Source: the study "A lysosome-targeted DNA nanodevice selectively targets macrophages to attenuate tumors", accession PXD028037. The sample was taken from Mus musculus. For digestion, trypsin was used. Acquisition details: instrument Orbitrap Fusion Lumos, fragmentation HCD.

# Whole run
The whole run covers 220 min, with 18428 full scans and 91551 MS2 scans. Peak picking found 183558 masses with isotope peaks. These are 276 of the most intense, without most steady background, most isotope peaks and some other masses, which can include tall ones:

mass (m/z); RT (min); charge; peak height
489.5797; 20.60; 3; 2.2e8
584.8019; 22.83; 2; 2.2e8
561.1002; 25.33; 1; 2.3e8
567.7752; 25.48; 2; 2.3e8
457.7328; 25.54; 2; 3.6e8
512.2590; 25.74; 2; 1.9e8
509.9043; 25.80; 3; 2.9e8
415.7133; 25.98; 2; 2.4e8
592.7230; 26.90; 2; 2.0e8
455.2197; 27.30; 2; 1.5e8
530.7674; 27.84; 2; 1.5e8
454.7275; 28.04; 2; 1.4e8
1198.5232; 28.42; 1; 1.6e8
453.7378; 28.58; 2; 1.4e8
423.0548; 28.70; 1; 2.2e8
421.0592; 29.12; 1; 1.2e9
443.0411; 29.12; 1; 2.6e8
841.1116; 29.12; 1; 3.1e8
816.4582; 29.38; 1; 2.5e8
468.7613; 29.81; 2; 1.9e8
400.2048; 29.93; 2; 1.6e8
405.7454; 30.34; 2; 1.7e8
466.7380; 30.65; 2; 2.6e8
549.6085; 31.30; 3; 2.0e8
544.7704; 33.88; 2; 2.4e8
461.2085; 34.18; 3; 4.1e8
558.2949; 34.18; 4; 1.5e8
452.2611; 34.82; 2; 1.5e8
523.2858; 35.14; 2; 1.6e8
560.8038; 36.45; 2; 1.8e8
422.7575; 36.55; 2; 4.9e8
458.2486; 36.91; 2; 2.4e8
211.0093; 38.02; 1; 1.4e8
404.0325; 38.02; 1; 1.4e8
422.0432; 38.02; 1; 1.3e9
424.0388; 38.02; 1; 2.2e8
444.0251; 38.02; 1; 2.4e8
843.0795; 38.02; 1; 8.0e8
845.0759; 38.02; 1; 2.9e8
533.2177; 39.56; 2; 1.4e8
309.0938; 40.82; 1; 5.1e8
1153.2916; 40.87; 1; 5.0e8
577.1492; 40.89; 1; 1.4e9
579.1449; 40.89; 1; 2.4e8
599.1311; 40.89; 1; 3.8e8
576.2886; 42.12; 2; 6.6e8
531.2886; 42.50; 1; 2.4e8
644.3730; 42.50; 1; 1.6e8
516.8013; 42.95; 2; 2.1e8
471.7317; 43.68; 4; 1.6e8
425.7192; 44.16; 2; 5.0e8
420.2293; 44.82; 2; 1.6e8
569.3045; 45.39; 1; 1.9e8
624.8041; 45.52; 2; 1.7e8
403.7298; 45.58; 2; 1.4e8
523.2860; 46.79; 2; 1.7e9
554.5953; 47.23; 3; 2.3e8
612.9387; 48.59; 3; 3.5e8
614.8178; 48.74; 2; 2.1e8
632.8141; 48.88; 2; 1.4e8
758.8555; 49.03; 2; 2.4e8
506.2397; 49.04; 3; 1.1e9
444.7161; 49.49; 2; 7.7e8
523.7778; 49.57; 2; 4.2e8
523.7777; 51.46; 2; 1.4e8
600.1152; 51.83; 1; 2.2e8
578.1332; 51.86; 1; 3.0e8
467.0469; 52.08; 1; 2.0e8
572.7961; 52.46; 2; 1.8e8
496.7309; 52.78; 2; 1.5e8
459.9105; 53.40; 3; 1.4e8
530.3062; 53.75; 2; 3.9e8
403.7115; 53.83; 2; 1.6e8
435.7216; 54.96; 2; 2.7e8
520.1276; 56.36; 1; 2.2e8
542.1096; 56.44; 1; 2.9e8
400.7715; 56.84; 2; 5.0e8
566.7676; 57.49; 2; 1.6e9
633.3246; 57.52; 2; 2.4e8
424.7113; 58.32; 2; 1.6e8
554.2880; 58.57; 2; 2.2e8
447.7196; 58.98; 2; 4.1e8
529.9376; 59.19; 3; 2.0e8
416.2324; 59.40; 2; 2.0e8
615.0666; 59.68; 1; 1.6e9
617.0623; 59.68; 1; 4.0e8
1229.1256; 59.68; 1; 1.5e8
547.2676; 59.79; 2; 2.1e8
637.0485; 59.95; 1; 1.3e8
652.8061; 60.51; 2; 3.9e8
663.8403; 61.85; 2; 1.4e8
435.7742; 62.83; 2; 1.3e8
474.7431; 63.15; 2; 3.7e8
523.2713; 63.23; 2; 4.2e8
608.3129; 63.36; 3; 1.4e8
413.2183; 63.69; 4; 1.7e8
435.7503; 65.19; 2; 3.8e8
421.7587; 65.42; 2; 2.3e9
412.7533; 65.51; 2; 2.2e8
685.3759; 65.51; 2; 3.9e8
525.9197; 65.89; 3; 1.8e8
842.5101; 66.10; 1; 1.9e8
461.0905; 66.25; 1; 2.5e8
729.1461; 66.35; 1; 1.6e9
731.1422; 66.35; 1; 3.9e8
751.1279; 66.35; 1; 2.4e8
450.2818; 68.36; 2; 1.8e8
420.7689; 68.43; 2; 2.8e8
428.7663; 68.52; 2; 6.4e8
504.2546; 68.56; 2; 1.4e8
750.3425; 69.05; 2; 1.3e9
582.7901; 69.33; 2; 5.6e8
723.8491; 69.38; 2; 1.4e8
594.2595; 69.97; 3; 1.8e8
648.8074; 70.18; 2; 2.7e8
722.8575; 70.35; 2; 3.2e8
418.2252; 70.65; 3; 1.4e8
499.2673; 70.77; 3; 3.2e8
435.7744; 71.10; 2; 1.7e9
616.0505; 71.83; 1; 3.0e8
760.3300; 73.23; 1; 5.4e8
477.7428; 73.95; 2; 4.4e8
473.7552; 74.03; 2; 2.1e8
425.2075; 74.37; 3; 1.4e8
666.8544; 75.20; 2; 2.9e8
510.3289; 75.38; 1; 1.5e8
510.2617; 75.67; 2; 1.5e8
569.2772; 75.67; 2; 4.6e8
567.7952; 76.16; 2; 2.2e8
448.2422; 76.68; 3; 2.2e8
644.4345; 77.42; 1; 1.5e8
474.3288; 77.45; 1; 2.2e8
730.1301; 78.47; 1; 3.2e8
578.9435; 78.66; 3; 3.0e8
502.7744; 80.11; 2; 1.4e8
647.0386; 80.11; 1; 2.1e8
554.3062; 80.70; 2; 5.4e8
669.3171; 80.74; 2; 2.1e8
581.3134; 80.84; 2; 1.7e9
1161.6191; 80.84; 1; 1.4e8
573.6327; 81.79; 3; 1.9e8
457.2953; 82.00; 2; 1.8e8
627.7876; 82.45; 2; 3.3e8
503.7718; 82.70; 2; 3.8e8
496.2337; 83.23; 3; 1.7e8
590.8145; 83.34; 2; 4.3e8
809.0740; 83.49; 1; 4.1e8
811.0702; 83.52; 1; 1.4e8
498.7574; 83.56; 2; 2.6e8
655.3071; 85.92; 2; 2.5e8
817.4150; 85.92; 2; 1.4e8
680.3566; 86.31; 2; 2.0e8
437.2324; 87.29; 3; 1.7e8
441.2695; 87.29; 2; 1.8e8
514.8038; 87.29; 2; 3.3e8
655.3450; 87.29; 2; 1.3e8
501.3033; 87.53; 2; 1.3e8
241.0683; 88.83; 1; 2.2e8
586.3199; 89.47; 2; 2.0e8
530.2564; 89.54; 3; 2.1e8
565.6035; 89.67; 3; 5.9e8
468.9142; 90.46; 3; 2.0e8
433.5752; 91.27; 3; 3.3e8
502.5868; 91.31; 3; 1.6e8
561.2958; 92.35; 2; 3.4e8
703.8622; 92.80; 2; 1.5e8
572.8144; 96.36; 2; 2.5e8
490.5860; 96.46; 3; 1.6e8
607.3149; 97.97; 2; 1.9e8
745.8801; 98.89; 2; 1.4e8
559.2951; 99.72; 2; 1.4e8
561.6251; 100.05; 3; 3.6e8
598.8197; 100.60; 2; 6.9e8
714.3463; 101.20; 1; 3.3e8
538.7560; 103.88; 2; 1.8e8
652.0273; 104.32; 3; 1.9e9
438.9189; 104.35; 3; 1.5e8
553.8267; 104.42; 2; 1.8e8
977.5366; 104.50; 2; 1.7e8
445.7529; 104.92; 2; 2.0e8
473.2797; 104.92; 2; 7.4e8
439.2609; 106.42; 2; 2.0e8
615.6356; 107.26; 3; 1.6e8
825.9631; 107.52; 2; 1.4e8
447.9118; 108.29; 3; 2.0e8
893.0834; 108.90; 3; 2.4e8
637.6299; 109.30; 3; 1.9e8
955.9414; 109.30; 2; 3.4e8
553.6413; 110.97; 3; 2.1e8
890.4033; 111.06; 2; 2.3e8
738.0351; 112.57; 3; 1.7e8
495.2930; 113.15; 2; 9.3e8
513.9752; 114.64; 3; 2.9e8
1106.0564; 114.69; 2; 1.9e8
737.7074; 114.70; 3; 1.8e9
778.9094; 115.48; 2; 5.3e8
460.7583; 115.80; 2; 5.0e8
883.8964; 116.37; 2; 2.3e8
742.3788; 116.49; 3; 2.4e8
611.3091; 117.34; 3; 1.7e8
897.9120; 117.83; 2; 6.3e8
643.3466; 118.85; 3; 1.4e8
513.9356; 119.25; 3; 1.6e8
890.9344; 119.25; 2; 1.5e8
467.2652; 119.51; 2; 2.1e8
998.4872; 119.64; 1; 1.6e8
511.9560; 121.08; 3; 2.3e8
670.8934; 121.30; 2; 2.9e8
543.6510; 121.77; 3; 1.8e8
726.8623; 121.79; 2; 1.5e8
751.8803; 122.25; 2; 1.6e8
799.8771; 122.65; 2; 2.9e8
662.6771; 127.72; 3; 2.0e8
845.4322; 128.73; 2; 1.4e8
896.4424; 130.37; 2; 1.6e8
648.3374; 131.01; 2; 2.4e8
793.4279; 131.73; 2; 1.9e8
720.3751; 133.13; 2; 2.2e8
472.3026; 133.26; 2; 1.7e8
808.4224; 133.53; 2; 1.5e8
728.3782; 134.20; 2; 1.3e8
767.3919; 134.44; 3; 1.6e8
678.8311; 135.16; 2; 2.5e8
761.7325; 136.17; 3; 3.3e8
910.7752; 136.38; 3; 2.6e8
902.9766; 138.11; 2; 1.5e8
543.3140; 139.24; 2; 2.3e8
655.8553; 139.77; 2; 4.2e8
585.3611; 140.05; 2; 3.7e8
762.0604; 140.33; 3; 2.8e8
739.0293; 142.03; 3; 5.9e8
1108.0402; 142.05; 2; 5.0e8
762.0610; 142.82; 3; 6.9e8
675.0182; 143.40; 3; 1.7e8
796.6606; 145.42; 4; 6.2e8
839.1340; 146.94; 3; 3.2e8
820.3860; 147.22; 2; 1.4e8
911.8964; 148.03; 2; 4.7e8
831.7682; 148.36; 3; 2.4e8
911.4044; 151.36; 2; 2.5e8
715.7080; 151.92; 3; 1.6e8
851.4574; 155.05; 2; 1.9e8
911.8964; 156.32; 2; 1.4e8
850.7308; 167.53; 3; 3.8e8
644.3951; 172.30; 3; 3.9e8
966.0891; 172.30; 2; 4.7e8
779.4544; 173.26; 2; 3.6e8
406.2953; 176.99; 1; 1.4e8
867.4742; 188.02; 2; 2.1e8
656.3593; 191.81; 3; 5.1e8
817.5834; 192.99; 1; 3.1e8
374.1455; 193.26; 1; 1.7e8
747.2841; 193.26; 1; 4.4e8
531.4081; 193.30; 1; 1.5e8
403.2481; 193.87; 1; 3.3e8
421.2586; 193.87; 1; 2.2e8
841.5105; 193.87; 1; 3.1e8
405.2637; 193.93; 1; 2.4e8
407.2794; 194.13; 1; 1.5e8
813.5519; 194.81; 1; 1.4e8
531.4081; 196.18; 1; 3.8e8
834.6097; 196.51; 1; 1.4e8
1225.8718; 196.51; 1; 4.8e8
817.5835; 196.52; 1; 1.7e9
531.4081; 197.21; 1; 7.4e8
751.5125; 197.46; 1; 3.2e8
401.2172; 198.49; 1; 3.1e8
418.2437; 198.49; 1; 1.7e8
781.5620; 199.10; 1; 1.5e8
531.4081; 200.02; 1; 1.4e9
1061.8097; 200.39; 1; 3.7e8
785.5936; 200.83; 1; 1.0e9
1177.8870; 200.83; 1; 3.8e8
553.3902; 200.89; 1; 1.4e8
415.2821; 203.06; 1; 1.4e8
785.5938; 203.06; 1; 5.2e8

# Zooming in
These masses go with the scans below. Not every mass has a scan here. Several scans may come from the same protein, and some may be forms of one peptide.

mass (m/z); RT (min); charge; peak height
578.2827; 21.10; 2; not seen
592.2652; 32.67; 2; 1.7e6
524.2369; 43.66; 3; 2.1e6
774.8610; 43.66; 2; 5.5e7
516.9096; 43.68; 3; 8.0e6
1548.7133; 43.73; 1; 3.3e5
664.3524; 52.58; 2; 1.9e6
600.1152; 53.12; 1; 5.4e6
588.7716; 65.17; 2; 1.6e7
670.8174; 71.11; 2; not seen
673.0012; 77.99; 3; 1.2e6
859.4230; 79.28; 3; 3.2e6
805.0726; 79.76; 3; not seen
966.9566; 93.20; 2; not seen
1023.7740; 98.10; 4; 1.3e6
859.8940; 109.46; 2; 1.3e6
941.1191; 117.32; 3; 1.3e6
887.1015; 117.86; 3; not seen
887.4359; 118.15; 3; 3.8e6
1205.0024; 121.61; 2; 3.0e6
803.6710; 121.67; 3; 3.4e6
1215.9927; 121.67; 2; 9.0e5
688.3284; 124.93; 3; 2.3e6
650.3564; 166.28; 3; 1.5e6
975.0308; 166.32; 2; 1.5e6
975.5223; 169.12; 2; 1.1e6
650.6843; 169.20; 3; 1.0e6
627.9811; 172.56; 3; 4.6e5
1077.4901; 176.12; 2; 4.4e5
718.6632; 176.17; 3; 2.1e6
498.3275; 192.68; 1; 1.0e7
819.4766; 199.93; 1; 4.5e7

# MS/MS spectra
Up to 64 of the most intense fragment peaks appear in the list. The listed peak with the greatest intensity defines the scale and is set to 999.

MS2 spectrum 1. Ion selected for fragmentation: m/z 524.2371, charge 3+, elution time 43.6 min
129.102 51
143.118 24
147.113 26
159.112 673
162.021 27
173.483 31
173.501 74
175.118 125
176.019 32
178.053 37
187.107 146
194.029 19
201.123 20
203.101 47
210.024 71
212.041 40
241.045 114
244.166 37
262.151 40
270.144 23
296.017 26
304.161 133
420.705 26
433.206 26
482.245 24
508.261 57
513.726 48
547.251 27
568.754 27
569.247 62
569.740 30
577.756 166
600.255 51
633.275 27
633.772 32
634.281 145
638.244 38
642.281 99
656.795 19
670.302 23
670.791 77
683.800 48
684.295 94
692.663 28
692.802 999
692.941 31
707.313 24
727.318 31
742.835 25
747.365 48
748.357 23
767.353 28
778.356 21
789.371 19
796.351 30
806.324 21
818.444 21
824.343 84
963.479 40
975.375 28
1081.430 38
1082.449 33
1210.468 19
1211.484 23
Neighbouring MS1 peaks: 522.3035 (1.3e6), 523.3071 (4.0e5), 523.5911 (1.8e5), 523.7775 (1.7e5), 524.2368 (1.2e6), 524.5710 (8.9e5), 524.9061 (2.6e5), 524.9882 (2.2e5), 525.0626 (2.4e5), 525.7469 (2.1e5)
Peptide: SVTEQGAELSNEER with a sodium ion in place of a proton (+21.982 Da); the site is not settled
Match confidence: 90%
Protein: 14-3-3 protein zeta/delta (Ywhaz, P63101)
Fragment annotation: 159.112 = a2; 175.118 = y1; 187.107 = b2; 201.123 = VT internal; 270.144 = b3-H2O; 304.161 = y2; 433.206 = y3; 513.726 = y9++; 547.251 = y4; 568.754 = y10-H2O++; 569.247 = y10-NH3++; 577.756 = y10++; 633.275 = y11-H2O++; 633.772 = y11-NH3++; 634.281 = y5; 642.281 = y11++; 683.800 = y12-H2O++; 684.295 = y12-NH3++; 692.802 = y12++; 747.365 = y6; 796.351 = a8; 806.324 = b8-H2O; 824.343 = b8

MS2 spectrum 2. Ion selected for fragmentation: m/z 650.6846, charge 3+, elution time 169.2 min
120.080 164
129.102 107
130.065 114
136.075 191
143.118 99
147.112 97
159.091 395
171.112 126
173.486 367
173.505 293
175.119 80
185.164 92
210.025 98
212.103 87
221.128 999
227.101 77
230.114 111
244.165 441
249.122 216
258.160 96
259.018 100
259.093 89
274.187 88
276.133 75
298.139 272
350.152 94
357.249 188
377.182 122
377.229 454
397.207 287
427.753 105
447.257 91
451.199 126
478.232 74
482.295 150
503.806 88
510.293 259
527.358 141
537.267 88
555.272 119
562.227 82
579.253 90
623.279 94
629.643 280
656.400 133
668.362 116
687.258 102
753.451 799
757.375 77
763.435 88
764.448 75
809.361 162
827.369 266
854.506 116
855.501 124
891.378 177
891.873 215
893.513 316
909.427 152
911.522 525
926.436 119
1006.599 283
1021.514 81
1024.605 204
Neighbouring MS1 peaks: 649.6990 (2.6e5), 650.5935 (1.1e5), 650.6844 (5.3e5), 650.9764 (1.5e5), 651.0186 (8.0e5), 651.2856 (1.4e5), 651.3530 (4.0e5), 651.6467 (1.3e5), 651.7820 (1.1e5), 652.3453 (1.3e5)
Peptide: TFQTYWVLGTPQ[+0.9840]AVLPK
Match confidence: 99%
Protein: 5'-3' exonuclease PLD4 (Pld4, Q8BG07)
Fragment annotation: 120.080 = F immonium; 129.102 = y1-H2O; 136.075 = Y immonium; 143.118 = LG-CO internal; 147.112 = y1; 159.091 = W immonium; 171.112 = LG internal; 212.103 = QT-H2O internal; 221.128 = a2; 227.101 = PQ[+0.9840] internal; 230.114 = QT internal; 244.165 = y2; 249.122 = b2; 276.133 = FQ internal; 298.139 = PQ[+0.9840]A internal; 350.152 = YW internal; 357.249 = y3; 377.182 = b3; 377.229 = y7++; 397.207 = PQ[+0.9840]AV internal; 427.753 = y8++; 447.257 = y9-H2O++; 451.199 = TYW internal; 478.232 = b4; 503.806 = y10-H2O++; 510.293 = PQ[+0.9840]AVL internal; 527.358 = y5; 579.253 = QTYW internal; 623.279 = b5-H2O; 656.400 = y6; 753.451 = y7; 809.361 = b6-H2O; 827.369 = b6; 854.506 = y8; 893.513 = y9-H2O; 909.427 = b7-NH3; 911.522 = y9; 926.436 = b7; 1006.599 = y10-H2O; 1021.514 = b8-H2O; 1024.605 = y10

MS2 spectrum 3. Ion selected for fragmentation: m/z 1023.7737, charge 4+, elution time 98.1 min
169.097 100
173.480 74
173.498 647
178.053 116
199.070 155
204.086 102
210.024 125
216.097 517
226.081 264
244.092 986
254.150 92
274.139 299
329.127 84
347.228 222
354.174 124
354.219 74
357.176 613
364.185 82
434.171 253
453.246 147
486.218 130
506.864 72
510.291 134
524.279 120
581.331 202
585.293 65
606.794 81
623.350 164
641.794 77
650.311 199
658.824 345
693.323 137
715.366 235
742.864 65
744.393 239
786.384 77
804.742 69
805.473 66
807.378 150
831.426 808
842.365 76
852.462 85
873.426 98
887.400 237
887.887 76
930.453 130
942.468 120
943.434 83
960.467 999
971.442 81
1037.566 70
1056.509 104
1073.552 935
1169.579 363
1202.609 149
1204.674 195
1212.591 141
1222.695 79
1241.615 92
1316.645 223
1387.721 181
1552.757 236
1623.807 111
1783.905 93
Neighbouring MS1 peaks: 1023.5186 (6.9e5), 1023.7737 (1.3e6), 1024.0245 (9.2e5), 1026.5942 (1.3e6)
Peptide: unidentified

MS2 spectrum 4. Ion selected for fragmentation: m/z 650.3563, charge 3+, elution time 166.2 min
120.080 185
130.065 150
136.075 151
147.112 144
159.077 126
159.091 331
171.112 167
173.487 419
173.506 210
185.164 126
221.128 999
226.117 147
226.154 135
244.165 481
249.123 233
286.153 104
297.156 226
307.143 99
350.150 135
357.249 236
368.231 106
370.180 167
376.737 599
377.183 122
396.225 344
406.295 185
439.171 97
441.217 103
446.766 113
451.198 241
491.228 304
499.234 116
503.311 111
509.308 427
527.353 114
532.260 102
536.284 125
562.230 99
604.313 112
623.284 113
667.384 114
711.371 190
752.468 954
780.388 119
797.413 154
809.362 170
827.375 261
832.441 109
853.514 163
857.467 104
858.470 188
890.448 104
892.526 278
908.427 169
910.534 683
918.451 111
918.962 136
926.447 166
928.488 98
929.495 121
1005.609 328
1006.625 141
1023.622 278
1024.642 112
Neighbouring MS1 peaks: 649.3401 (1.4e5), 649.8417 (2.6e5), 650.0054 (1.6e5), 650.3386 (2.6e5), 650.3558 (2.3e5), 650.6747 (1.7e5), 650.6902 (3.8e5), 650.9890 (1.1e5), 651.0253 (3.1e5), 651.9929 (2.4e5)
Compared with scan 2, this peptide measures about 0.98 Da lighter. Recurring here: scan 2's b2, b3, b6, b7, y1, y2, y3 and y5. Shifted by that mass, divided by the ion's charge: that scan's y7 to 752.468, y7++ to 376.737, y8 to 853.514, y9 to 910.534, y10 to 1023.622.
Peptide: TFQTYWVLGTPQAVLPK
Match confidence: 99%
Protein: 5'-3' exonuclease PLD4 (Pld4, Q8BG07)
Fragment annotation: 120.080 = F immonium; 136.075 = Y immonium; 147.112 = y1; 159.077 = GT internal; 159.091 = W immonium; 171.112 = LG internal; 221.128 = a2; 226.117 = PQ internal; 226.154 = y2-H2O; 244.165 = y2; 249.123 = b2; 286.153 = WV internal; 297.156 = PQA internal; 350.150 = YW internal; 357.249 = y3; 376.737 = y7++; 377.183 = b3; 396.225 = PQAV internal; 446.766 = y9-H2O++; 451.198 = TYW internal; 503.311 = y10-H2O++; 509.308 = PQAVL internal; 527.353 = y5; 623.284 = b5-H2O; 752.468 = y7; 809.362 = b6-H2O; 827.375 = b6; 853.514 = y8; 892.526 = y9-H2O; 908.427 = b7-H2O; 910.534 = y9; 926.447 = b7; 1005.609 = y10-H2O; 1023.622 = y10

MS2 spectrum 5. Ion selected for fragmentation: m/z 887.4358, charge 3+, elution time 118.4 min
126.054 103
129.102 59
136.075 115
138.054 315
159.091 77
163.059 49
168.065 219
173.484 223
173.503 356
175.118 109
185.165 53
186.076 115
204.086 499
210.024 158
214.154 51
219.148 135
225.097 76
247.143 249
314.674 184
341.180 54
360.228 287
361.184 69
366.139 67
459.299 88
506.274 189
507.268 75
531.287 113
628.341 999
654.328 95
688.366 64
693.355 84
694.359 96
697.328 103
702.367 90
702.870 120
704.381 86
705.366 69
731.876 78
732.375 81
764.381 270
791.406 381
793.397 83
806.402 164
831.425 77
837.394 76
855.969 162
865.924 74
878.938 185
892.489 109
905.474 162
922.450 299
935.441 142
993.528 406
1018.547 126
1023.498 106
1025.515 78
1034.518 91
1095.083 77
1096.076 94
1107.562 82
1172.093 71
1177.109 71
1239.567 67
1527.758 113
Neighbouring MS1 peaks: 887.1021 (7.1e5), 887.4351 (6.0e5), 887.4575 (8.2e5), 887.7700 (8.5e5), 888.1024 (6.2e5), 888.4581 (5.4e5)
Peptide: VFIVPVGNHSNIPFSR, glycosylated (about 876 Da of glycan, composition uncertain), taking the precursor as the M+1 isotope peak
Match confidence: 90%
Protein: 5'-3' exonuclease PLD4 (Pld4, Q8BG07)
Fragment annotation: 138.054 = oxonium HexNAc fragment; 168.065 = oxonium HexNAc-2H2O; 175.118 = y1; 186.076 = oxonium HexNAc-H2O; 204.086 = oxonium HexNAc; 219.148 = a2; 247.143 = b2; 360.228 = b3; 366.139 = oxonium HexHexNAc; 459.299 = b4; 506.274 = y4; 654.328 = y12-NH3++; 993.528 = Y1++; 1095.083 = Y2++

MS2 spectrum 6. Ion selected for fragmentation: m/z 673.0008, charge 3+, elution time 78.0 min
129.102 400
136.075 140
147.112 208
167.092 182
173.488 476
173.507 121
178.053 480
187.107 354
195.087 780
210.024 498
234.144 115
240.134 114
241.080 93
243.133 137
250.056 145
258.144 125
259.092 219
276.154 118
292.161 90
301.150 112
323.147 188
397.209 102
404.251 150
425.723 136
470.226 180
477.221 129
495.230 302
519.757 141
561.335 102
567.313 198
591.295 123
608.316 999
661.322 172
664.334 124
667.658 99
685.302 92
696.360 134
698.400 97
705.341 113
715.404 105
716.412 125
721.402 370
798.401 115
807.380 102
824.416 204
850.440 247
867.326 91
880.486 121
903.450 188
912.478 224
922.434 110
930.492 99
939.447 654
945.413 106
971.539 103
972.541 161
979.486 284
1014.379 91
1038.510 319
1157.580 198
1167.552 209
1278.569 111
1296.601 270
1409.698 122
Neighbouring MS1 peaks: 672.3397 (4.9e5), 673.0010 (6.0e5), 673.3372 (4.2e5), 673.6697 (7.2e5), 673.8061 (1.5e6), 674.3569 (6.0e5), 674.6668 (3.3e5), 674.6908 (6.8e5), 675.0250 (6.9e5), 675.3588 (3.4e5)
Peptide: GHQTALIEEVDQEYKEK
Match confidence: 99%
Protein: Tripartite motif-containing protein 30A (Trim30a, P15533)
Fragment annotation: 129.102 = y1-H2O; 136.075 = Y immonium; 147.112 = y1; 167.092 = a2; 195.087 = b2; 241.080 = EE-H2O internal; 243.133 = IE internal; 258.144 = y2-H2O; 259.092 = EE internal; 276.154 = y2; 301.150 = QTA internal; 323.147 = b3; 404.251 = y3; 425.723 = b8++; 470.226 = y7++; 477.221 = b5-H2O; 495.230 = b5; 519.757 = y8++; 567.313 = y4; 591.295 = b6-NH3; 608.316 = b6; 661.322 = b12++; 696.360 = y5; 705.341 = y11++; 721.402 = b7; 807.380 = b14++; 824.416 = y6; 850.440 = b8; 903.450 = y15-NH3++; 939.447 = y7; 979.486 = b9; 1038.510 = y8; 1167.552 = y9; 1278.569 = y10-H2O; 1296.601 = y10; 1409.698 = y11

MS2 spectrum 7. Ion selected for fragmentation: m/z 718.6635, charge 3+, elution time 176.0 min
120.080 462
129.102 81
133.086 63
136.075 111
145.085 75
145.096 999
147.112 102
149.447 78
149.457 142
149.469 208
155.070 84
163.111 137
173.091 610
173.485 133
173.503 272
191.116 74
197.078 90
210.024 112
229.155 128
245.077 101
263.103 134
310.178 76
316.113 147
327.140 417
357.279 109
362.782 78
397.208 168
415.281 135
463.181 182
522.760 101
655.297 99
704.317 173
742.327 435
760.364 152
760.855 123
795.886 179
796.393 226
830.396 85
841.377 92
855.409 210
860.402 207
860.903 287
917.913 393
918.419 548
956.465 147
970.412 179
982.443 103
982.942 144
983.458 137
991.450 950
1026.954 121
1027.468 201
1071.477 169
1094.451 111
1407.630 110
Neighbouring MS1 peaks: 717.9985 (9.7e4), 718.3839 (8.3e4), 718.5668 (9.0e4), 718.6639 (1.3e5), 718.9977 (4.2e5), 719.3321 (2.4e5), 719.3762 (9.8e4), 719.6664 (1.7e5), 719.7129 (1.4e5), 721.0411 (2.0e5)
Peptide: TAFDEAIAELDTLSEESYK + a sodium ion in place of a proton (+21.982 Da) (site open)
Match confidence: 90%
Protein: 14-3-3 protein zeta/delta (Ywhaz, P63101)
Fragment annotation: 120.080 = F immonium; 129.102 = y1-H2O; 136.075 = Y immonium; 145.096 = a2; 147.112 = y1; 173.091 = b2; 245.077 = DE internal; 263.103 = FD internal; 310.178 = y2; 316.113 = DEA internal; 397.208 = y3; 463.181 = AFDE internal; 655.297 = y5; 742.327 = y6; 760.364 = y13++; 795.886 = y14++; 796.393 = y14++ iso1; 855.409 = y7; 860.402 = y15++; 860.903 = y15++ iso1; 917.913 = y16++; 918.419 = y16++ iso1; 956.465 = y8; 970.412 = b9; 982.443 = y17-H2O++; 982.942 = y17-NH3++; 991.450 = y17++; 1026.954 = y18++; 1071.477 = y9

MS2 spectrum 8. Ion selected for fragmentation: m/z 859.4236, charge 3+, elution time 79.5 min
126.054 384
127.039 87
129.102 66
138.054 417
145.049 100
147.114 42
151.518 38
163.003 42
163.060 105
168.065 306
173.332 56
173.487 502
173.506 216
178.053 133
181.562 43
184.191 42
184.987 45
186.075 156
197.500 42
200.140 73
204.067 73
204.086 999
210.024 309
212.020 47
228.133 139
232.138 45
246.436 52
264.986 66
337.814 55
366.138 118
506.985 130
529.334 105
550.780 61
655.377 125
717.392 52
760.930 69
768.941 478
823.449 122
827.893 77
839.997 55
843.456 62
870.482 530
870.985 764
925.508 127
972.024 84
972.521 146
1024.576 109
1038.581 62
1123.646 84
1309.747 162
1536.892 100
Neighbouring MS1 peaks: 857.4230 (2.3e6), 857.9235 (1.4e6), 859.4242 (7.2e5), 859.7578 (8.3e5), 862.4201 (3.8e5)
Peptide: NISVVVATHSPTLAK carrying about 1038 Da of N-glycan of unsettled composition, taking the precursor as the M+1 isotope peak
Match confidence: 90%
Protein: 5'-3' exonuclease PLD4 (Pld4, Q8BG07)
Fragment annotation: 129.102 = y1-H2O; 138.054 = oxonium HexNAc fragment; 147.114 = y1; 168.065 = oxonium HexNAc-2H2O; 186.075 = oxonium HexNAc-H2O; 200.140 = a2; 204.086 = oxonium HexNAc; 228.133 = b2; 366.138 = oxonium HexHexNAc; 529.334 = y5; 655.377 = y13++; 768.941 = Y0++; 870.482 = Y1++; 870.985 = Y1++ iso1; 925.508 = y9; 972.024 = Y2++; 972.521 = Y2++ iso1; 1024.576 = y10; 1123.646 = y11; 1309.747 = y13

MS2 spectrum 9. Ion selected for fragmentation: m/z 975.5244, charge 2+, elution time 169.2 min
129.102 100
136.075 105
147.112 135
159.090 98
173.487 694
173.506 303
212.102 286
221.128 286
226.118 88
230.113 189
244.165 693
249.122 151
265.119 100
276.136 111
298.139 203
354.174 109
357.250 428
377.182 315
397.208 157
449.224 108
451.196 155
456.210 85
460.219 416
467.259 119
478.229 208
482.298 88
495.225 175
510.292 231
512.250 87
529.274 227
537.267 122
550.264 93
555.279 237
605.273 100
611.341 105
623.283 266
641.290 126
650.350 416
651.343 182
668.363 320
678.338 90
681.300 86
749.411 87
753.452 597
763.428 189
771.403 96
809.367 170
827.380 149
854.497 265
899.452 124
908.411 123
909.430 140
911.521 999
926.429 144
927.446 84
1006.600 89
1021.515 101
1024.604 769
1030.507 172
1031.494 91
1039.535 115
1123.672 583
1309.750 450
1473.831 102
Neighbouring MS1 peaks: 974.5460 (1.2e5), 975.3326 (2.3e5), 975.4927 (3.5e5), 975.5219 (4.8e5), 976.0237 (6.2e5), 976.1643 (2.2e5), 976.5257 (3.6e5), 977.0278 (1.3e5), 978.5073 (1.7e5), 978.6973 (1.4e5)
The same neutral mass as scan 2, in a different charge state and at about the same time. The peaks in common include that scan's b6, y1, y2, y3, y7, y8, y9 and y10.
Peptide: TFQTYWVLGTPQ[+0.9840]AVLPK
Match confidence: 95%
Protein: 5'-3' exonuclease PLD4 (Pld4, Q8BG07)
Fragment annotation: 129.102 = y1-H2O; 136.075 = Y immonium; 147.112 = y1; 159.090 = W immonium; 212.102 = QT-H2O internal; 221.128 = a2; 230.113 = QT internal; 244.165 = y2; 249.122 = b2; 265.119 = TY internal; 276.136 = FQ internal; 298.139 = PQ[+0.9840]A internal; 357.250 = y3; 377.182 = b3; 397.208 = PQ[+0.9840]AV internal; 451.196 = TYW internal; 460.219 = b4-H2O; 478.229 = b4; 510.292 = PQ[+0.9840]AVL internal; 550.264 = TYWV internal; 623.283 = b5-H2O; 641.290 = b5; 753.452 = y7; 809.367 = b6-H2O; 827.380 = b6; 854.497 = y8; 911.521 = y9; 1006.600 = y10-H2O; 1021.515 = b8-H2O; 1024.604 = y10; 1039.535 = b8; 1123.672 = y11; 1309.750 = y12

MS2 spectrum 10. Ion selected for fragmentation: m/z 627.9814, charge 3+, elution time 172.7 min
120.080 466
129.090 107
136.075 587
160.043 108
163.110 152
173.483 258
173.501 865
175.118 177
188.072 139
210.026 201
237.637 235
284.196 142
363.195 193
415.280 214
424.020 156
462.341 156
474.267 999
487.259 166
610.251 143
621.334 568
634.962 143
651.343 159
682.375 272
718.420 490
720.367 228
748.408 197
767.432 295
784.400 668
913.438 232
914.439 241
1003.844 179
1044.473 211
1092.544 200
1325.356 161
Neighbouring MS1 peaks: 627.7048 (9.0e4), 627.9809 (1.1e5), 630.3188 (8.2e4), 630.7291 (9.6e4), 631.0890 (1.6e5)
Peptide: QFIYVSVMEYFPTTR picked at isotope +1
Match confidence: 99%
Protein: 5'-3' exonuclease PLD4 (Pld4, Q8BG07)
Fragment annotation: 120.080 = F immonium; 136.075 = Y immonium; 175.118 = y1; 237.637 = y4++; 474.267 = y4; 621.334 = y5; 651.343 = b5; 720.367 = b6-H2O; 784.400 = y6; 913.438 = y7; 914.439 = y7 iso1; 1044.473 = y8

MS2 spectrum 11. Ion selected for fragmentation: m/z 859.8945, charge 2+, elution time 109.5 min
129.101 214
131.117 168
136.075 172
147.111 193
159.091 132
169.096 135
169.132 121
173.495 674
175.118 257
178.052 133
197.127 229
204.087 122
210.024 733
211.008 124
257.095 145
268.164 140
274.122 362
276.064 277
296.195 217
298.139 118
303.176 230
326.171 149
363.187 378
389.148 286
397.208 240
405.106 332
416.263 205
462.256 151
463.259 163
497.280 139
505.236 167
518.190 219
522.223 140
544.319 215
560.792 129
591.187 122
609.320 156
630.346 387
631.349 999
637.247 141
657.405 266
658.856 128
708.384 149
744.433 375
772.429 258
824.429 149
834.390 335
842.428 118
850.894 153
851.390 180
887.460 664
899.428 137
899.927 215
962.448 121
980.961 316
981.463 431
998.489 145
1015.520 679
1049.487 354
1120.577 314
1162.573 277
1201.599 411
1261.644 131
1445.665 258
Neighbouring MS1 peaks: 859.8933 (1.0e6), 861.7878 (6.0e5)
Peptide: IC[+57.0215]DEWQDDLQLQR
Match confidence: 99%
Protein: Tripartite motif-containing protein 30A (Trim30a, P15533)
Fragment annotation: 159.091 = W immonium; 175.118 = y1; 274.122 = b2; 303.176 = y2; 389.148 = b3; 405.106 = C[+57.0215]DE internal; 416.263 = y3; 518.190 = b4; 544.319 = y4; 591.187 = C[+57.0215]DEW internal; 657.405 = y5; 772.429 = y6; 850.894 = precursor-H2O++; 851.390 = precursor-NH3++; 887.460 = y7; 998.489 = y8-NH3; 1015.520 = y8; 1201.599 = y9; 1445.665 = y11

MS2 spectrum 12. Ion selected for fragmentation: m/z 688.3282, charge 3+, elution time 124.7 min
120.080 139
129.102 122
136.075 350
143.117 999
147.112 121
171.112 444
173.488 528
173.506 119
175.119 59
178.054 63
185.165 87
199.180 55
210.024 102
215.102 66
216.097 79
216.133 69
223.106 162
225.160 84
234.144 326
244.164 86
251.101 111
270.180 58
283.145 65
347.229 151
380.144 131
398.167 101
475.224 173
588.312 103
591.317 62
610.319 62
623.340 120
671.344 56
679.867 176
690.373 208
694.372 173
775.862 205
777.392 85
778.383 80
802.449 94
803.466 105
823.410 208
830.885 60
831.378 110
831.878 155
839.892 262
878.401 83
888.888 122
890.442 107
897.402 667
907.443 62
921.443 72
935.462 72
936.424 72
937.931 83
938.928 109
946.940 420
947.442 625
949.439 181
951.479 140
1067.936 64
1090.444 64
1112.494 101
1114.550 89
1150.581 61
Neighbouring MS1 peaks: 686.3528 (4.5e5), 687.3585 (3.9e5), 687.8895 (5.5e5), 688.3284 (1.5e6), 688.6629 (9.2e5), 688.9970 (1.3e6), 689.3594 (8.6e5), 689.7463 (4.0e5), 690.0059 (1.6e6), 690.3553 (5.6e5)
Peptide: unidentified

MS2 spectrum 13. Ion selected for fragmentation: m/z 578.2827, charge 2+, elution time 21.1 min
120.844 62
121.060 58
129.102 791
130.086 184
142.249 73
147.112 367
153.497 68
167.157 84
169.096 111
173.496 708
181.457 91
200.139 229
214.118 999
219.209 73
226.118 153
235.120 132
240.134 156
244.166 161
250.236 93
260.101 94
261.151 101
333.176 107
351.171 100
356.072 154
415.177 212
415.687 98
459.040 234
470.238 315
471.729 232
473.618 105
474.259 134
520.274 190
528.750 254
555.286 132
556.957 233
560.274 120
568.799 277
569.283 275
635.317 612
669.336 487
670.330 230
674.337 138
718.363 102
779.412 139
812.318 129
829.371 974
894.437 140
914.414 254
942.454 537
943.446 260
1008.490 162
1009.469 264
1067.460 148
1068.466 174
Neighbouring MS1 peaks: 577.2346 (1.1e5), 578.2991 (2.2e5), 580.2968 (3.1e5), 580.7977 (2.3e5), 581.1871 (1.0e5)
Peptide: VNIC[+57.0215]AQHGEK
Match confidence: 99%
Protein: Tripartite motif-containing protein 30A (Trim30a, P15533)
Fragment annotation: 129.102 = y1-H2O; 130.086 = y1-NH3; 147.112 = y1; 214.118 = b2; 333.176 = y3; 415.177 = y7++; 470.238 = y4; 471.729 = y8++; 528.750 = y9++; 569.283 = precursor-H2O++; 669.336 = y6; 829.371 = y7; 942.454 = y8; 1009.469 = b9

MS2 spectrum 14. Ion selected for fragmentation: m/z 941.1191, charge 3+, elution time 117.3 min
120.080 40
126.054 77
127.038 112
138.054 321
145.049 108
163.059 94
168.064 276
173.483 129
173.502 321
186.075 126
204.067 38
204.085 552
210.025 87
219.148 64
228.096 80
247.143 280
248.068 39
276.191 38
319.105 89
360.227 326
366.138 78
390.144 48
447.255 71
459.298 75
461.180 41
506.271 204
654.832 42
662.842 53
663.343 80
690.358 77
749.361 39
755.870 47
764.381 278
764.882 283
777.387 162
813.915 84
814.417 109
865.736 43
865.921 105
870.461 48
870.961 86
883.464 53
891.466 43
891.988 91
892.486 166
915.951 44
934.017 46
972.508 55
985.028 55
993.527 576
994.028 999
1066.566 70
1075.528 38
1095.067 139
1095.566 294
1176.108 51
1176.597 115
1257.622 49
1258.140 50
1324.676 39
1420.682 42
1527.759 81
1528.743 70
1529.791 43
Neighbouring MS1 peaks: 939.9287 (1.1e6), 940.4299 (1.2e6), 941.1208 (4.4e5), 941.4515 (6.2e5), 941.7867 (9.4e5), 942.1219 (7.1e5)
Peptide: VFIVPVGN[+1038.3751]HSNIPFSR
Match confidence: 90%
Protein: 5'-3' exonuclease PLD4 (Pld4, Q8BG07)
Fragment annotation: 120.080 = F immonium; 138.054 = oxonium HexNAc fragment; 168.064 = oxonium HexNAc-2H2O; 186.075 = oxonium HexNAc-H2O; 204.085 = oxonium HexNAc; 219.148 = a2; 247.143 = b2; 360.227 = b3; 366.138 = oxonium HexHexNAc; 459.298 = b4; 506.271 = y4; 662.842 = y12++; 663.343 = y12++ iso1; 891.988 = Y0++; 892.486 = Y0++ iso1; 993.527 = Y1++; 994.028 = Y1++ iso1; 1095.067 = Y2++; 1095.566 = Y2++ iso1; 1324.676 = y12

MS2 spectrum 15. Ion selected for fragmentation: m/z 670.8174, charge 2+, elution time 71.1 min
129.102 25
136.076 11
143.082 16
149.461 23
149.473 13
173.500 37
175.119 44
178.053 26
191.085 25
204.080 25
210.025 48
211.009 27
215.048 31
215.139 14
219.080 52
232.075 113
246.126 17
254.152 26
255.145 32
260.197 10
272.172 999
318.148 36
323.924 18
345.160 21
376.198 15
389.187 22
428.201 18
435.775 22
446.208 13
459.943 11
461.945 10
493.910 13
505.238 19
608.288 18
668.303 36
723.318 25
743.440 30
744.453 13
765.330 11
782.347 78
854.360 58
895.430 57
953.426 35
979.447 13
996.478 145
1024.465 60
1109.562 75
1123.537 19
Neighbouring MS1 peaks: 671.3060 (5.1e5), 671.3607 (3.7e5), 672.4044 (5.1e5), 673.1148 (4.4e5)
Peptide: AC[+57.0215]ITLNYESNR
Match confidence: 99%
Protein: Tripartite motif-containing protein 30A (Trim30a, P15533)
Fragment annotation: 136.076 = Y immonium; 175.119 = y1; 204.080 = a2; 232.075 = b2; 345.160 = b3; 376.198 = y3; 428.201 = b4-H2O; 446.208 = b4; 505.238 = y4; 668.303 = y5; 782.347 = y6; 895.430 = y7; 979.447 = y8-NH3; 996.478 = y8; 1109.562 = y9
Likely also present: SMVAVMDSDTTGK (2+), giving 219.080 = b2; 318.148 = b3; 389.187 = b4; 608.288 = y6; 723.318 = y7; 854.360 = y8; 953.426 = y9; 1024.465 = y10; 1123.537 = y11

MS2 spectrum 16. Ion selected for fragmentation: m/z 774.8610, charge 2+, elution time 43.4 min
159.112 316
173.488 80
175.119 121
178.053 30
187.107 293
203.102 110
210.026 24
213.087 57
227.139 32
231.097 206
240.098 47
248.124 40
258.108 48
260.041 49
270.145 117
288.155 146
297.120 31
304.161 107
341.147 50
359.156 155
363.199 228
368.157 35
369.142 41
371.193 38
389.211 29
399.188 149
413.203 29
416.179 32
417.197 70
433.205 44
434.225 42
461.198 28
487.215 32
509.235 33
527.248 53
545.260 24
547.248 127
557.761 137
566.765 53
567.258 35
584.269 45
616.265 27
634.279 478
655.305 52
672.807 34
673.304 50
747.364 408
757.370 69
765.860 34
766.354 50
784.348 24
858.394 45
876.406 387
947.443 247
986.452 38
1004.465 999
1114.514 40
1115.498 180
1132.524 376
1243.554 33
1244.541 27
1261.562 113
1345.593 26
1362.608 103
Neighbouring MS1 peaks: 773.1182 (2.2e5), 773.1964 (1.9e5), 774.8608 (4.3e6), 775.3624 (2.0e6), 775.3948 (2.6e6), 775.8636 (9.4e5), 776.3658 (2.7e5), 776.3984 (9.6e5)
Compared with scan 1, this peptide measures about 21.98 Da lighter. Shared peaks include that scan's b2, y1, y2, y3, y4, y5 and y6. Shifted by that mass, divided by the ion's charge: that scan's y10++ to 566.765.
Peptide: SVTEQGAELSNEER
Match confidence: 99%
Protein: 14-3-3 protein zeta/delta (Ywhaz, P63101)
Fragment annotation: 159.112 = a2; 175.119 = y1; 187.107 = b2; 203.102 = TE-CO internal; 213.087 = TE-H2O internal; 231.097 = TE internal; 240.098 = EQ-H2O internal; 258.108 = EQ internal; 270.145 = b3-H2O; 288.155 = b3; 304.161 = y2; 341.147 = TEQ-H2O internal; 359.156 = TEQ internal; 371.193 = GAEL internal; 399.188 = b4-H2O; 416.179 = y3-NH3; 417.197 = b4; 433.205 = y3; 527.248 = b5-H2O; 545.260 = b5; 547.248 = y4; 557.761 = y10-H2O++; 566.765 = y10++; 584.269 = b6-H2O; 616.265 = y5-H2O; 634.279 = y5; 655.305 = b7-H2O; 672.807 = y12-H2O++; 673.304 = y12-H2O++ iso1; 747.364 = y6; 765.860 = precursor-H2O++; 766.354 = precursor-NH3++; 784.348 = b8-H2O; 858.394 = y7-H2O; 876.406 = y7; 947.443 = y8; 986.452 = y9-H2O; 1004.465 = y9; 1114.514 = y10-H2O; 1115.498 = y10-NH3; 1132.524 = y10; 1243.554 = y11-H2O; 1244.541 = y11-NH3; 1261.562 = y11; 1345.593 = y12-NH3; 1362.608 = y12

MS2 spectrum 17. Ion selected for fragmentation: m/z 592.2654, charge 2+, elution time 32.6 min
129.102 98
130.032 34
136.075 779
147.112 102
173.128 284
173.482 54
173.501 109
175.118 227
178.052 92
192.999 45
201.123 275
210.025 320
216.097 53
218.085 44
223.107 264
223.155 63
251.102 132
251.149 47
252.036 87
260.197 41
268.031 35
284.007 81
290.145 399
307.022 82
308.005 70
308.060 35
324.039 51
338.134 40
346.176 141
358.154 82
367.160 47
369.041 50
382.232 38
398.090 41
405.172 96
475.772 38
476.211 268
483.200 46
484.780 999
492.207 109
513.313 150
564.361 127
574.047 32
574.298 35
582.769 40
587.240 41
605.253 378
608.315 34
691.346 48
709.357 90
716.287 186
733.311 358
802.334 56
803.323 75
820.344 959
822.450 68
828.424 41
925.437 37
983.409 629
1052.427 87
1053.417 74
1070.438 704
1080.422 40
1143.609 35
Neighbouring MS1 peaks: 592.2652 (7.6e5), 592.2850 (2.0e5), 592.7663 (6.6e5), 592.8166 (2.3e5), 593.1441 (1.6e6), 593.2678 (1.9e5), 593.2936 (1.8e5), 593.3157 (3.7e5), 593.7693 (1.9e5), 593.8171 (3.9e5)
Peptide: ISYSQEADDR
Match confidence: 99%
Protein: Alkyldihydroxyacetonephosphate synthase, peroxisomal (Agps, Q8C0I1)
Fragment annotation: 136.075 = Y immonium; 173.128 = a2; 175.118 = y1; 201.123 = b2; 216.097 = SQ internal; 223.107 = SY-CO internal; 251.102 = SY internal; 290.145 = y2; 338.134 = SYS internal; 346.176 = b3-H2O; 358.154 = y6-H2O++; 367.160 = y6++; 405.172 = y3; 476.211 = y4; 483.200 = y8-H2O++; 492.207 = y8++; 587.240 = y5-H2O; 605.253 = y5; 716.287 = y6-NH3; 733.311 = y6; 802.334 = y7-H2O; 803.323 = y7-NH3; 820.344 = y7; 983.409 = y8; 1052.427 = y9-H2O; 1053.417 = y9-NH3; 1070.438 = y9

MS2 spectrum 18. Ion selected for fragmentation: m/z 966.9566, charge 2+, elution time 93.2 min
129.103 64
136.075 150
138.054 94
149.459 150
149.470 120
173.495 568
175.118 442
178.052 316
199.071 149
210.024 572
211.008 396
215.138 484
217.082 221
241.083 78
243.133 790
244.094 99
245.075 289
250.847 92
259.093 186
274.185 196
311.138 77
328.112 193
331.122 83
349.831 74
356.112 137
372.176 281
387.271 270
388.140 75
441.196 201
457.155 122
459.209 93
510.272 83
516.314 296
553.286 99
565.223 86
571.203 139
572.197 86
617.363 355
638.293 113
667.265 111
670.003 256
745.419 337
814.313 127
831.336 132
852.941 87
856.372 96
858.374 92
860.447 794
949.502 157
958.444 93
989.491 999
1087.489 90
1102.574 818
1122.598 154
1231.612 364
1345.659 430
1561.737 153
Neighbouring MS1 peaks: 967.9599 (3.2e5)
Peptide: LEESENELEDQTELVR
Match confidence: 99%
Protein: Tripartite motif-containing protein 30A (Trim30a, P15533)
Fragment annotation: 175.118 = y1; 199.071 = ES-H2O internal; 215.138 = a2; 217.082 = ES internal; 241.083 = EE-H2O internal; 243.133 = b2; 244.094 = EN internal; 245.075 = ED internal; 259.093 = EE internal; 274.185 = y2; 331.122 = SEN internal; 372.176 = b3; 387.271 = y3; 441.196 = b4-H2O; 459.209 = b4; 516.314 = y4; 617.363 = y5; 745.419 = y6; 814.313 = b7-NH3; 831.336 = b7; 860.447 = y7; 958.444 = precursor-NH3++; 989.491 = y8; 1102.574 = y9; 1231.612 = y10; 1345.659 = y11; 1561.737 = y13

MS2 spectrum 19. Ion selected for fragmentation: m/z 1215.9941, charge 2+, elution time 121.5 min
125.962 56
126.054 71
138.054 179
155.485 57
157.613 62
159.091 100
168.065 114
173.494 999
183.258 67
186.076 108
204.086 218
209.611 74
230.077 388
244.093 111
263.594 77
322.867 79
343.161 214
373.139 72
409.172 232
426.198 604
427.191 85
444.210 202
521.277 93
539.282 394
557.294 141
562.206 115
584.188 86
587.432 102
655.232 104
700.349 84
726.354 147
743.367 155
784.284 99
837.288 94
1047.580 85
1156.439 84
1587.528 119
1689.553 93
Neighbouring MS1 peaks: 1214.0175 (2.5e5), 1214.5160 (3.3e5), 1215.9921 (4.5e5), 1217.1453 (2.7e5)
Peptide: DNLTLWTSDTQGDEAEAGEGGEN + a sodium ion in place of a proton (+21.982 Da) (site open)
Match confidence: 40%
Protein: 14-3-3 protein zeta/delta (Ywhaz, P63101), if the peptide is right
Fragment annotation: 159.091 = W immonium; 230.077 = b2; 244.093 = y2-H2O; 343.161 = b3; 426.198 = b4-H2O; 444.210 = b4; 539.282 = b5-H2O; 557.294 = b5; 584.188 = y6; 655.232 = y7; 726.354 = b6-NH3; 743.367 = b6; 784.284 = y8; 837.288 = y9-H2O

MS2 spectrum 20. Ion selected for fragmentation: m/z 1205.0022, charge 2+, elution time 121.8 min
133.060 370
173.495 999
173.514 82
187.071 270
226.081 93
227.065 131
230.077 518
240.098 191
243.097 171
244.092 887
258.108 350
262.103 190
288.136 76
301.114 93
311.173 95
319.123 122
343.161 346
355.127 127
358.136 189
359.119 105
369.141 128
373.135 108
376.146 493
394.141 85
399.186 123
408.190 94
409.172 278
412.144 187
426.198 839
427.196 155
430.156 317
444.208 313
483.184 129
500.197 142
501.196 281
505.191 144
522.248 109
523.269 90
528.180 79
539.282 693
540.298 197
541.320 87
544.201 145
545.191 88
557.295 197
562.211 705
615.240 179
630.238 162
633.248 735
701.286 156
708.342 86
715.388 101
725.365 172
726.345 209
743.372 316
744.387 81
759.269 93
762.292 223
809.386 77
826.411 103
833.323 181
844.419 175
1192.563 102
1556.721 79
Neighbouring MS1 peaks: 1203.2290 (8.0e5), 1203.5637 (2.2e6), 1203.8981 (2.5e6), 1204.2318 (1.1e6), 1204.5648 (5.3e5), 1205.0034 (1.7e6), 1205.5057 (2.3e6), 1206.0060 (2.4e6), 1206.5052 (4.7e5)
Peptide: DNLTLWTSDTQGDEAEAGEGGEN
Match confidence: 99%
Protein: 14-3-3 protein zeta/delta (Ywhaz, P63101)
Fragment annotation: 133.060 = y1; 187.071 = GE internal; 230.077 = b2; 240.098 = EAG-H2O internal; 244.092 = y2-H2O; 258.108 = EAG internal; 262.103 = y2; 288.136 = WT internal; 301.114 = y3-H2O; 319.123 = y3; 343.161 = b3; 358.136 = y4-H2O; 359.119 = y4-NH3; 373.135 = GDEA internal; 376.146 = y4; 426.198 = b4-H2O; 430.156 = QGDE internal; 444.208 = b4; 505.191 = y5; 539.282 = b5-H2O; 544.201 = y6-H2O; 557.295 = b5; 562.211 = y6; 615.240 = y7-H2O; 633.248 = y7; 725.365 = b6-H2O; 726.345 = b6-NH3; 743.372 = b6; 762.292 = y8; 826.411 = b7-H2O; 833.323 = y9; 844.419 = b7

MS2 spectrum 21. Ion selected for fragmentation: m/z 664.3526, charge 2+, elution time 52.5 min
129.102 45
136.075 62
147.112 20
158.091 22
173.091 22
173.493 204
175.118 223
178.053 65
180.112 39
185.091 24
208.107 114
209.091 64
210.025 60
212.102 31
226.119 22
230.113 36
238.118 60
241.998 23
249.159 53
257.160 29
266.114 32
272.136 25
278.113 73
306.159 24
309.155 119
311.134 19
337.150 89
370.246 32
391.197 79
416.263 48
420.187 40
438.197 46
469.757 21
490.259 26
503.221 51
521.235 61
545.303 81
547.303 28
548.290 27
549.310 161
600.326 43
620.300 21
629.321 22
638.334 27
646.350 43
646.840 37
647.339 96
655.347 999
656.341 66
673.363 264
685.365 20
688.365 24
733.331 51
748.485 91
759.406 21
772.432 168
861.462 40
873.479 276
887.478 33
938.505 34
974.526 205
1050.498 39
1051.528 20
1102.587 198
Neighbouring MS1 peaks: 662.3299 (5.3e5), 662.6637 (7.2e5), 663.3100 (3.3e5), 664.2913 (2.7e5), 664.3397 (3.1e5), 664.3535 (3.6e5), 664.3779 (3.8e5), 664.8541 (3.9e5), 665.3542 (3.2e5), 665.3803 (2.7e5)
Peptide: QPGATTVQEQLR
Match confidence: 99%
Protein: 5'-3' exonuclease PLD4 (Pld4, Q8BG07)
Fragment annotation: 158.091 = y1-NH3; 173.091 = AT internal; 175.118 = y1; 208.107 = b2-H2O; 209.091 = b2-NH3; 212.102 = GAT-H2O internal; 226.119 = b2; 230.113 = GAT internal; 266.114 = b3-NH3; 337.150 = b4-NH3; 416.263 = y3; 438.197 = b5-NH3; 545.303 = y4; 600.326 = y11++; 655.347 = b7; 656.341 = y5-NH3; 673.363 = y5; 772.432 = y6; 873.479 = y7; 974.526 = y8; 1102.587 = y10

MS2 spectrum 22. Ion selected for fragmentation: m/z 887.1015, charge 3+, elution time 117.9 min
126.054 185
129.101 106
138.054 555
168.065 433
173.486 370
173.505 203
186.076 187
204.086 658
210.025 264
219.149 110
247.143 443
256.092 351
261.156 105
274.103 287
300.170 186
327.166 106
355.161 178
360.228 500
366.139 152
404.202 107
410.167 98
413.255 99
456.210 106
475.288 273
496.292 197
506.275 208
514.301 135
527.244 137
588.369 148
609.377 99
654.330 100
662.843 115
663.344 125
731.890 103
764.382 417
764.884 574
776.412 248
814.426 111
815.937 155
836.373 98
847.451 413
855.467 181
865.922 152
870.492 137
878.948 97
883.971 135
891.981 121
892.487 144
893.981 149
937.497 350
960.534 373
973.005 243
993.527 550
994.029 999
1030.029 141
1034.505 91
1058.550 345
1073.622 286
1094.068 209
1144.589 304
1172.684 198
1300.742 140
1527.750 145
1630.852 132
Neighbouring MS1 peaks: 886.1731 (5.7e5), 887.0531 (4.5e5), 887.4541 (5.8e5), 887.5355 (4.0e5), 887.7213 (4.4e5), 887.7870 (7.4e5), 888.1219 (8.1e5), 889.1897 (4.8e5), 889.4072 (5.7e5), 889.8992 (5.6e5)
Peptide: VFIVPVGNHSNIPFSR with an N-glycan of about 876 Da, composition not settled
Match confidence: 90%
Protein: 5'-3' exonuclease PLD4 (Pld4, Q8BG07)
Fragment annotation: 138.054 = oxonium HexNAc fragment; 168.065 = oxonium HexNAc-2H2O; 186.076 = oxonium HexNAc-H2O; 204.086 = oxonium HexNAc; 219.149 = a2; 247.143 = b2; 360.228 = b3; 366.139 = oxonium HexHexNAc; 506.275 = y4; 654.330 = y12-NH3++; 662.843 = y12++; 663.344 = y12++ iso1; 891.981 = Y0++; 892.487 = Y0++ iso1; 993.527 = Y1++; 994.029 = Y1++ iso1

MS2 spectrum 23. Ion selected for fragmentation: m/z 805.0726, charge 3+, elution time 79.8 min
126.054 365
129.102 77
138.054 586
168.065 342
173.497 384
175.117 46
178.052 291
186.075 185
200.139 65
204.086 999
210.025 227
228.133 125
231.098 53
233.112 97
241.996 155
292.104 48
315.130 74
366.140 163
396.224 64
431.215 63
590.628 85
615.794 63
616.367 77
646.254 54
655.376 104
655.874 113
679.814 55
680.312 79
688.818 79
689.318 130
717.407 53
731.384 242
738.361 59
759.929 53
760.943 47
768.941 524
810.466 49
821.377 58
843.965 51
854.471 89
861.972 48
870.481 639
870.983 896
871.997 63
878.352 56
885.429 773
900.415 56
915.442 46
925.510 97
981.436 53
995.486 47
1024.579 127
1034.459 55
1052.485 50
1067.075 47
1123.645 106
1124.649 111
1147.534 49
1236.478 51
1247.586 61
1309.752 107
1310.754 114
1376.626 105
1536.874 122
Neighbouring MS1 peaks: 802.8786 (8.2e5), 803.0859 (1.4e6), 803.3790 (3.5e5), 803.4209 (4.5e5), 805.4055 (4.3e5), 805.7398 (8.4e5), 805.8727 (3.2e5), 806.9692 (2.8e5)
Peptide: NISVVVATHSPTLAK carrying about 876 Da of N-glycan of unsettled composition
Match confidence: 90%
Protein: 5'-3' exonuclease PLD4 (Pld4, Q8BG07)
Fragment annotation: 129.102 = y1-H2O; 138.054 = oxonium HexNAc fragment; 168.065 = oxonium HexNAc-2H2O; 186.075 = oxonium HexNAc-H2O; 200.139 = a2; 204.086 = oxonium HexNAc; 228.133 = b2; 366.140 = oxonium HexHexNAc; 396.224 = b4-H2O; 616.367 = y6; 655.376 = y13++; 655.874 = y13++ iso1; 768.941 = Y0++; 854.471 = y8; 870.481 = Y1++; 870.983 = Y1++ iso1; 925.510 = y9; 1024.579 = y10; 1123.645 = y11; 1124.649 = y11 iso1; 1309.752 = y13; 1310.754 = y13 iso1; 1536.874 = Y0

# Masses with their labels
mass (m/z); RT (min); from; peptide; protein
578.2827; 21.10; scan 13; VNIC[+57.0215]AQHGEK; Trim30a
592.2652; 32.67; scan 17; ISYSQEADDR; Agps
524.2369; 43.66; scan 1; SVTEQGAELSNEER and a sodium ion in place of a proton (+21.982 Da), position not fixed by the fragments; Ywhaz
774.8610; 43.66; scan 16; SVTEQGAELSNEER; Ywhaz
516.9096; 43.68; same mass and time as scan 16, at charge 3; SVTEQGAELSNEER; Ywhaz
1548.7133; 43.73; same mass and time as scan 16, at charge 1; SVTEQGAELSNEER; Ywhaz
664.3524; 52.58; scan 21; QPGATTVQEQLR; Pld4
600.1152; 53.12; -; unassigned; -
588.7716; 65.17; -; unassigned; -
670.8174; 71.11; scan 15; AC[+57.0215]ITLNYESNR; Trim30a
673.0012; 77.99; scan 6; GHQTALIEEVDQEYKEK; Trim30a
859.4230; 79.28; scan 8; NISVVVATHSPTLAK plus an N-glycan near 1038 Da; its composition is open, taking the precursor as the M+1 isotope peak; Pld4
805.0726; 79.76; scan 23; NISVVVATHSPTLAK with an N-glycan of about 876 Da, composition not settled; Pld4
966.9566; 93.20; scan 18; LEESENELEDQTELVR; Trim30a
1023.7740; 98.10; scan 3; unassigned; -
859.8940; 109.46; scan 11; IC[+57.0215]DEWQDDLQLQR; Trim30a
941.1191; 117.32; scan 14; VFIVPVGN[+1038.3751]HSNIPFSR; Pld4
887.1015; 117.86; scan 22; VFIVPVGNHSNIPFSR carrying about 876 Da of N-glycan of unsettled composition; Pld4
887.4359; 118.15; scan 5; VFIVPVGNHSNIPFSR with an N-glycan of about 876 Da, composition not settled, taking the precursor as the M+1 isotope peak; Pld4
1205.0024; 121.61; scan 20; DNLTLWTSDTQGDEAEAGEGGEN; Ywhaz
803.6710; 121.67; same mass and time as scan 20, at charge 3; DNLTLWTSDTQGDEAEAGEGGEN; Ywhaz
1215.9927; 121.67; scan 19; DNLTLWTSDTQGDEAEAGEGGEN, carrying a sodium ion in place of a proton (+21.982 Da) at an undetermined site (only a guess); Ywhaz, if the peptide is right
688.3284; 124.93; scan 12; unassigned; -
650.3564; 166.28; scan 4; TFQTYWVLGTPQAVLPK; Pld4
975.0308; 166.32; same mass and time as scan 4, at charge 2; TFQTYWVLGTPQAVLPK; Pld4
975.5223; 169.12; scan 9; TFQTYWVLGTPQ[+0.9840]AVLPK; Pld4
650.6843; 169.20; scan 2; TFQTYWVLGTPQ[+0.9840]AVLPK; Pld4
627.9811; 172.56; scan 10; QFIYVSVMEYFPTTR picked at isotope +1; Pld4
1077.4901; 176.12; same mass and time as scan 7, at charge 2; TAFDEAIAELDTLSEESYK with a sodium ion in place of a proton (+21.982 Da); the site is not settled; Ywhaz
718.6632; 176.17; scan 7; TAFDEAIAELDTLSEESYK, carrying a sodium ion in place of a proton (+21.982 Da) at an undetermined site; Ywhaz
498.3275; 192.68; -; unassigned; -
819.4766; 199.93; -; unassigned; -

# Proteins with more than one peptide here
- Scans 1, 7, 16 and 20: 3 peptides of 14-3-3 protein zeta/delta (Ywhaz, P63101). These scans cover residues 28-41, 194-212 and 223-245 of its 245 residues. Scan 19 may belong here too.
- Scans 2, 4, 5, 8, 9, 10, 14, 21, 22 and 23: 5 peptides of 5'-3' exonuclease PLD4 (Pld4, Q8BG07). These scans cover residues 169-183, 258-274, 331-345, 408-423 and 466-477 of its 503 residues.
- Scans 6, 11, 13, 15 and 18: 5 peptides of Tripartite motif-containing protein 30A (Trim30a, P15533). These scans cover residues 37-47, 93-102, 126-142, 156-168 and 215-230 of its 496 residues.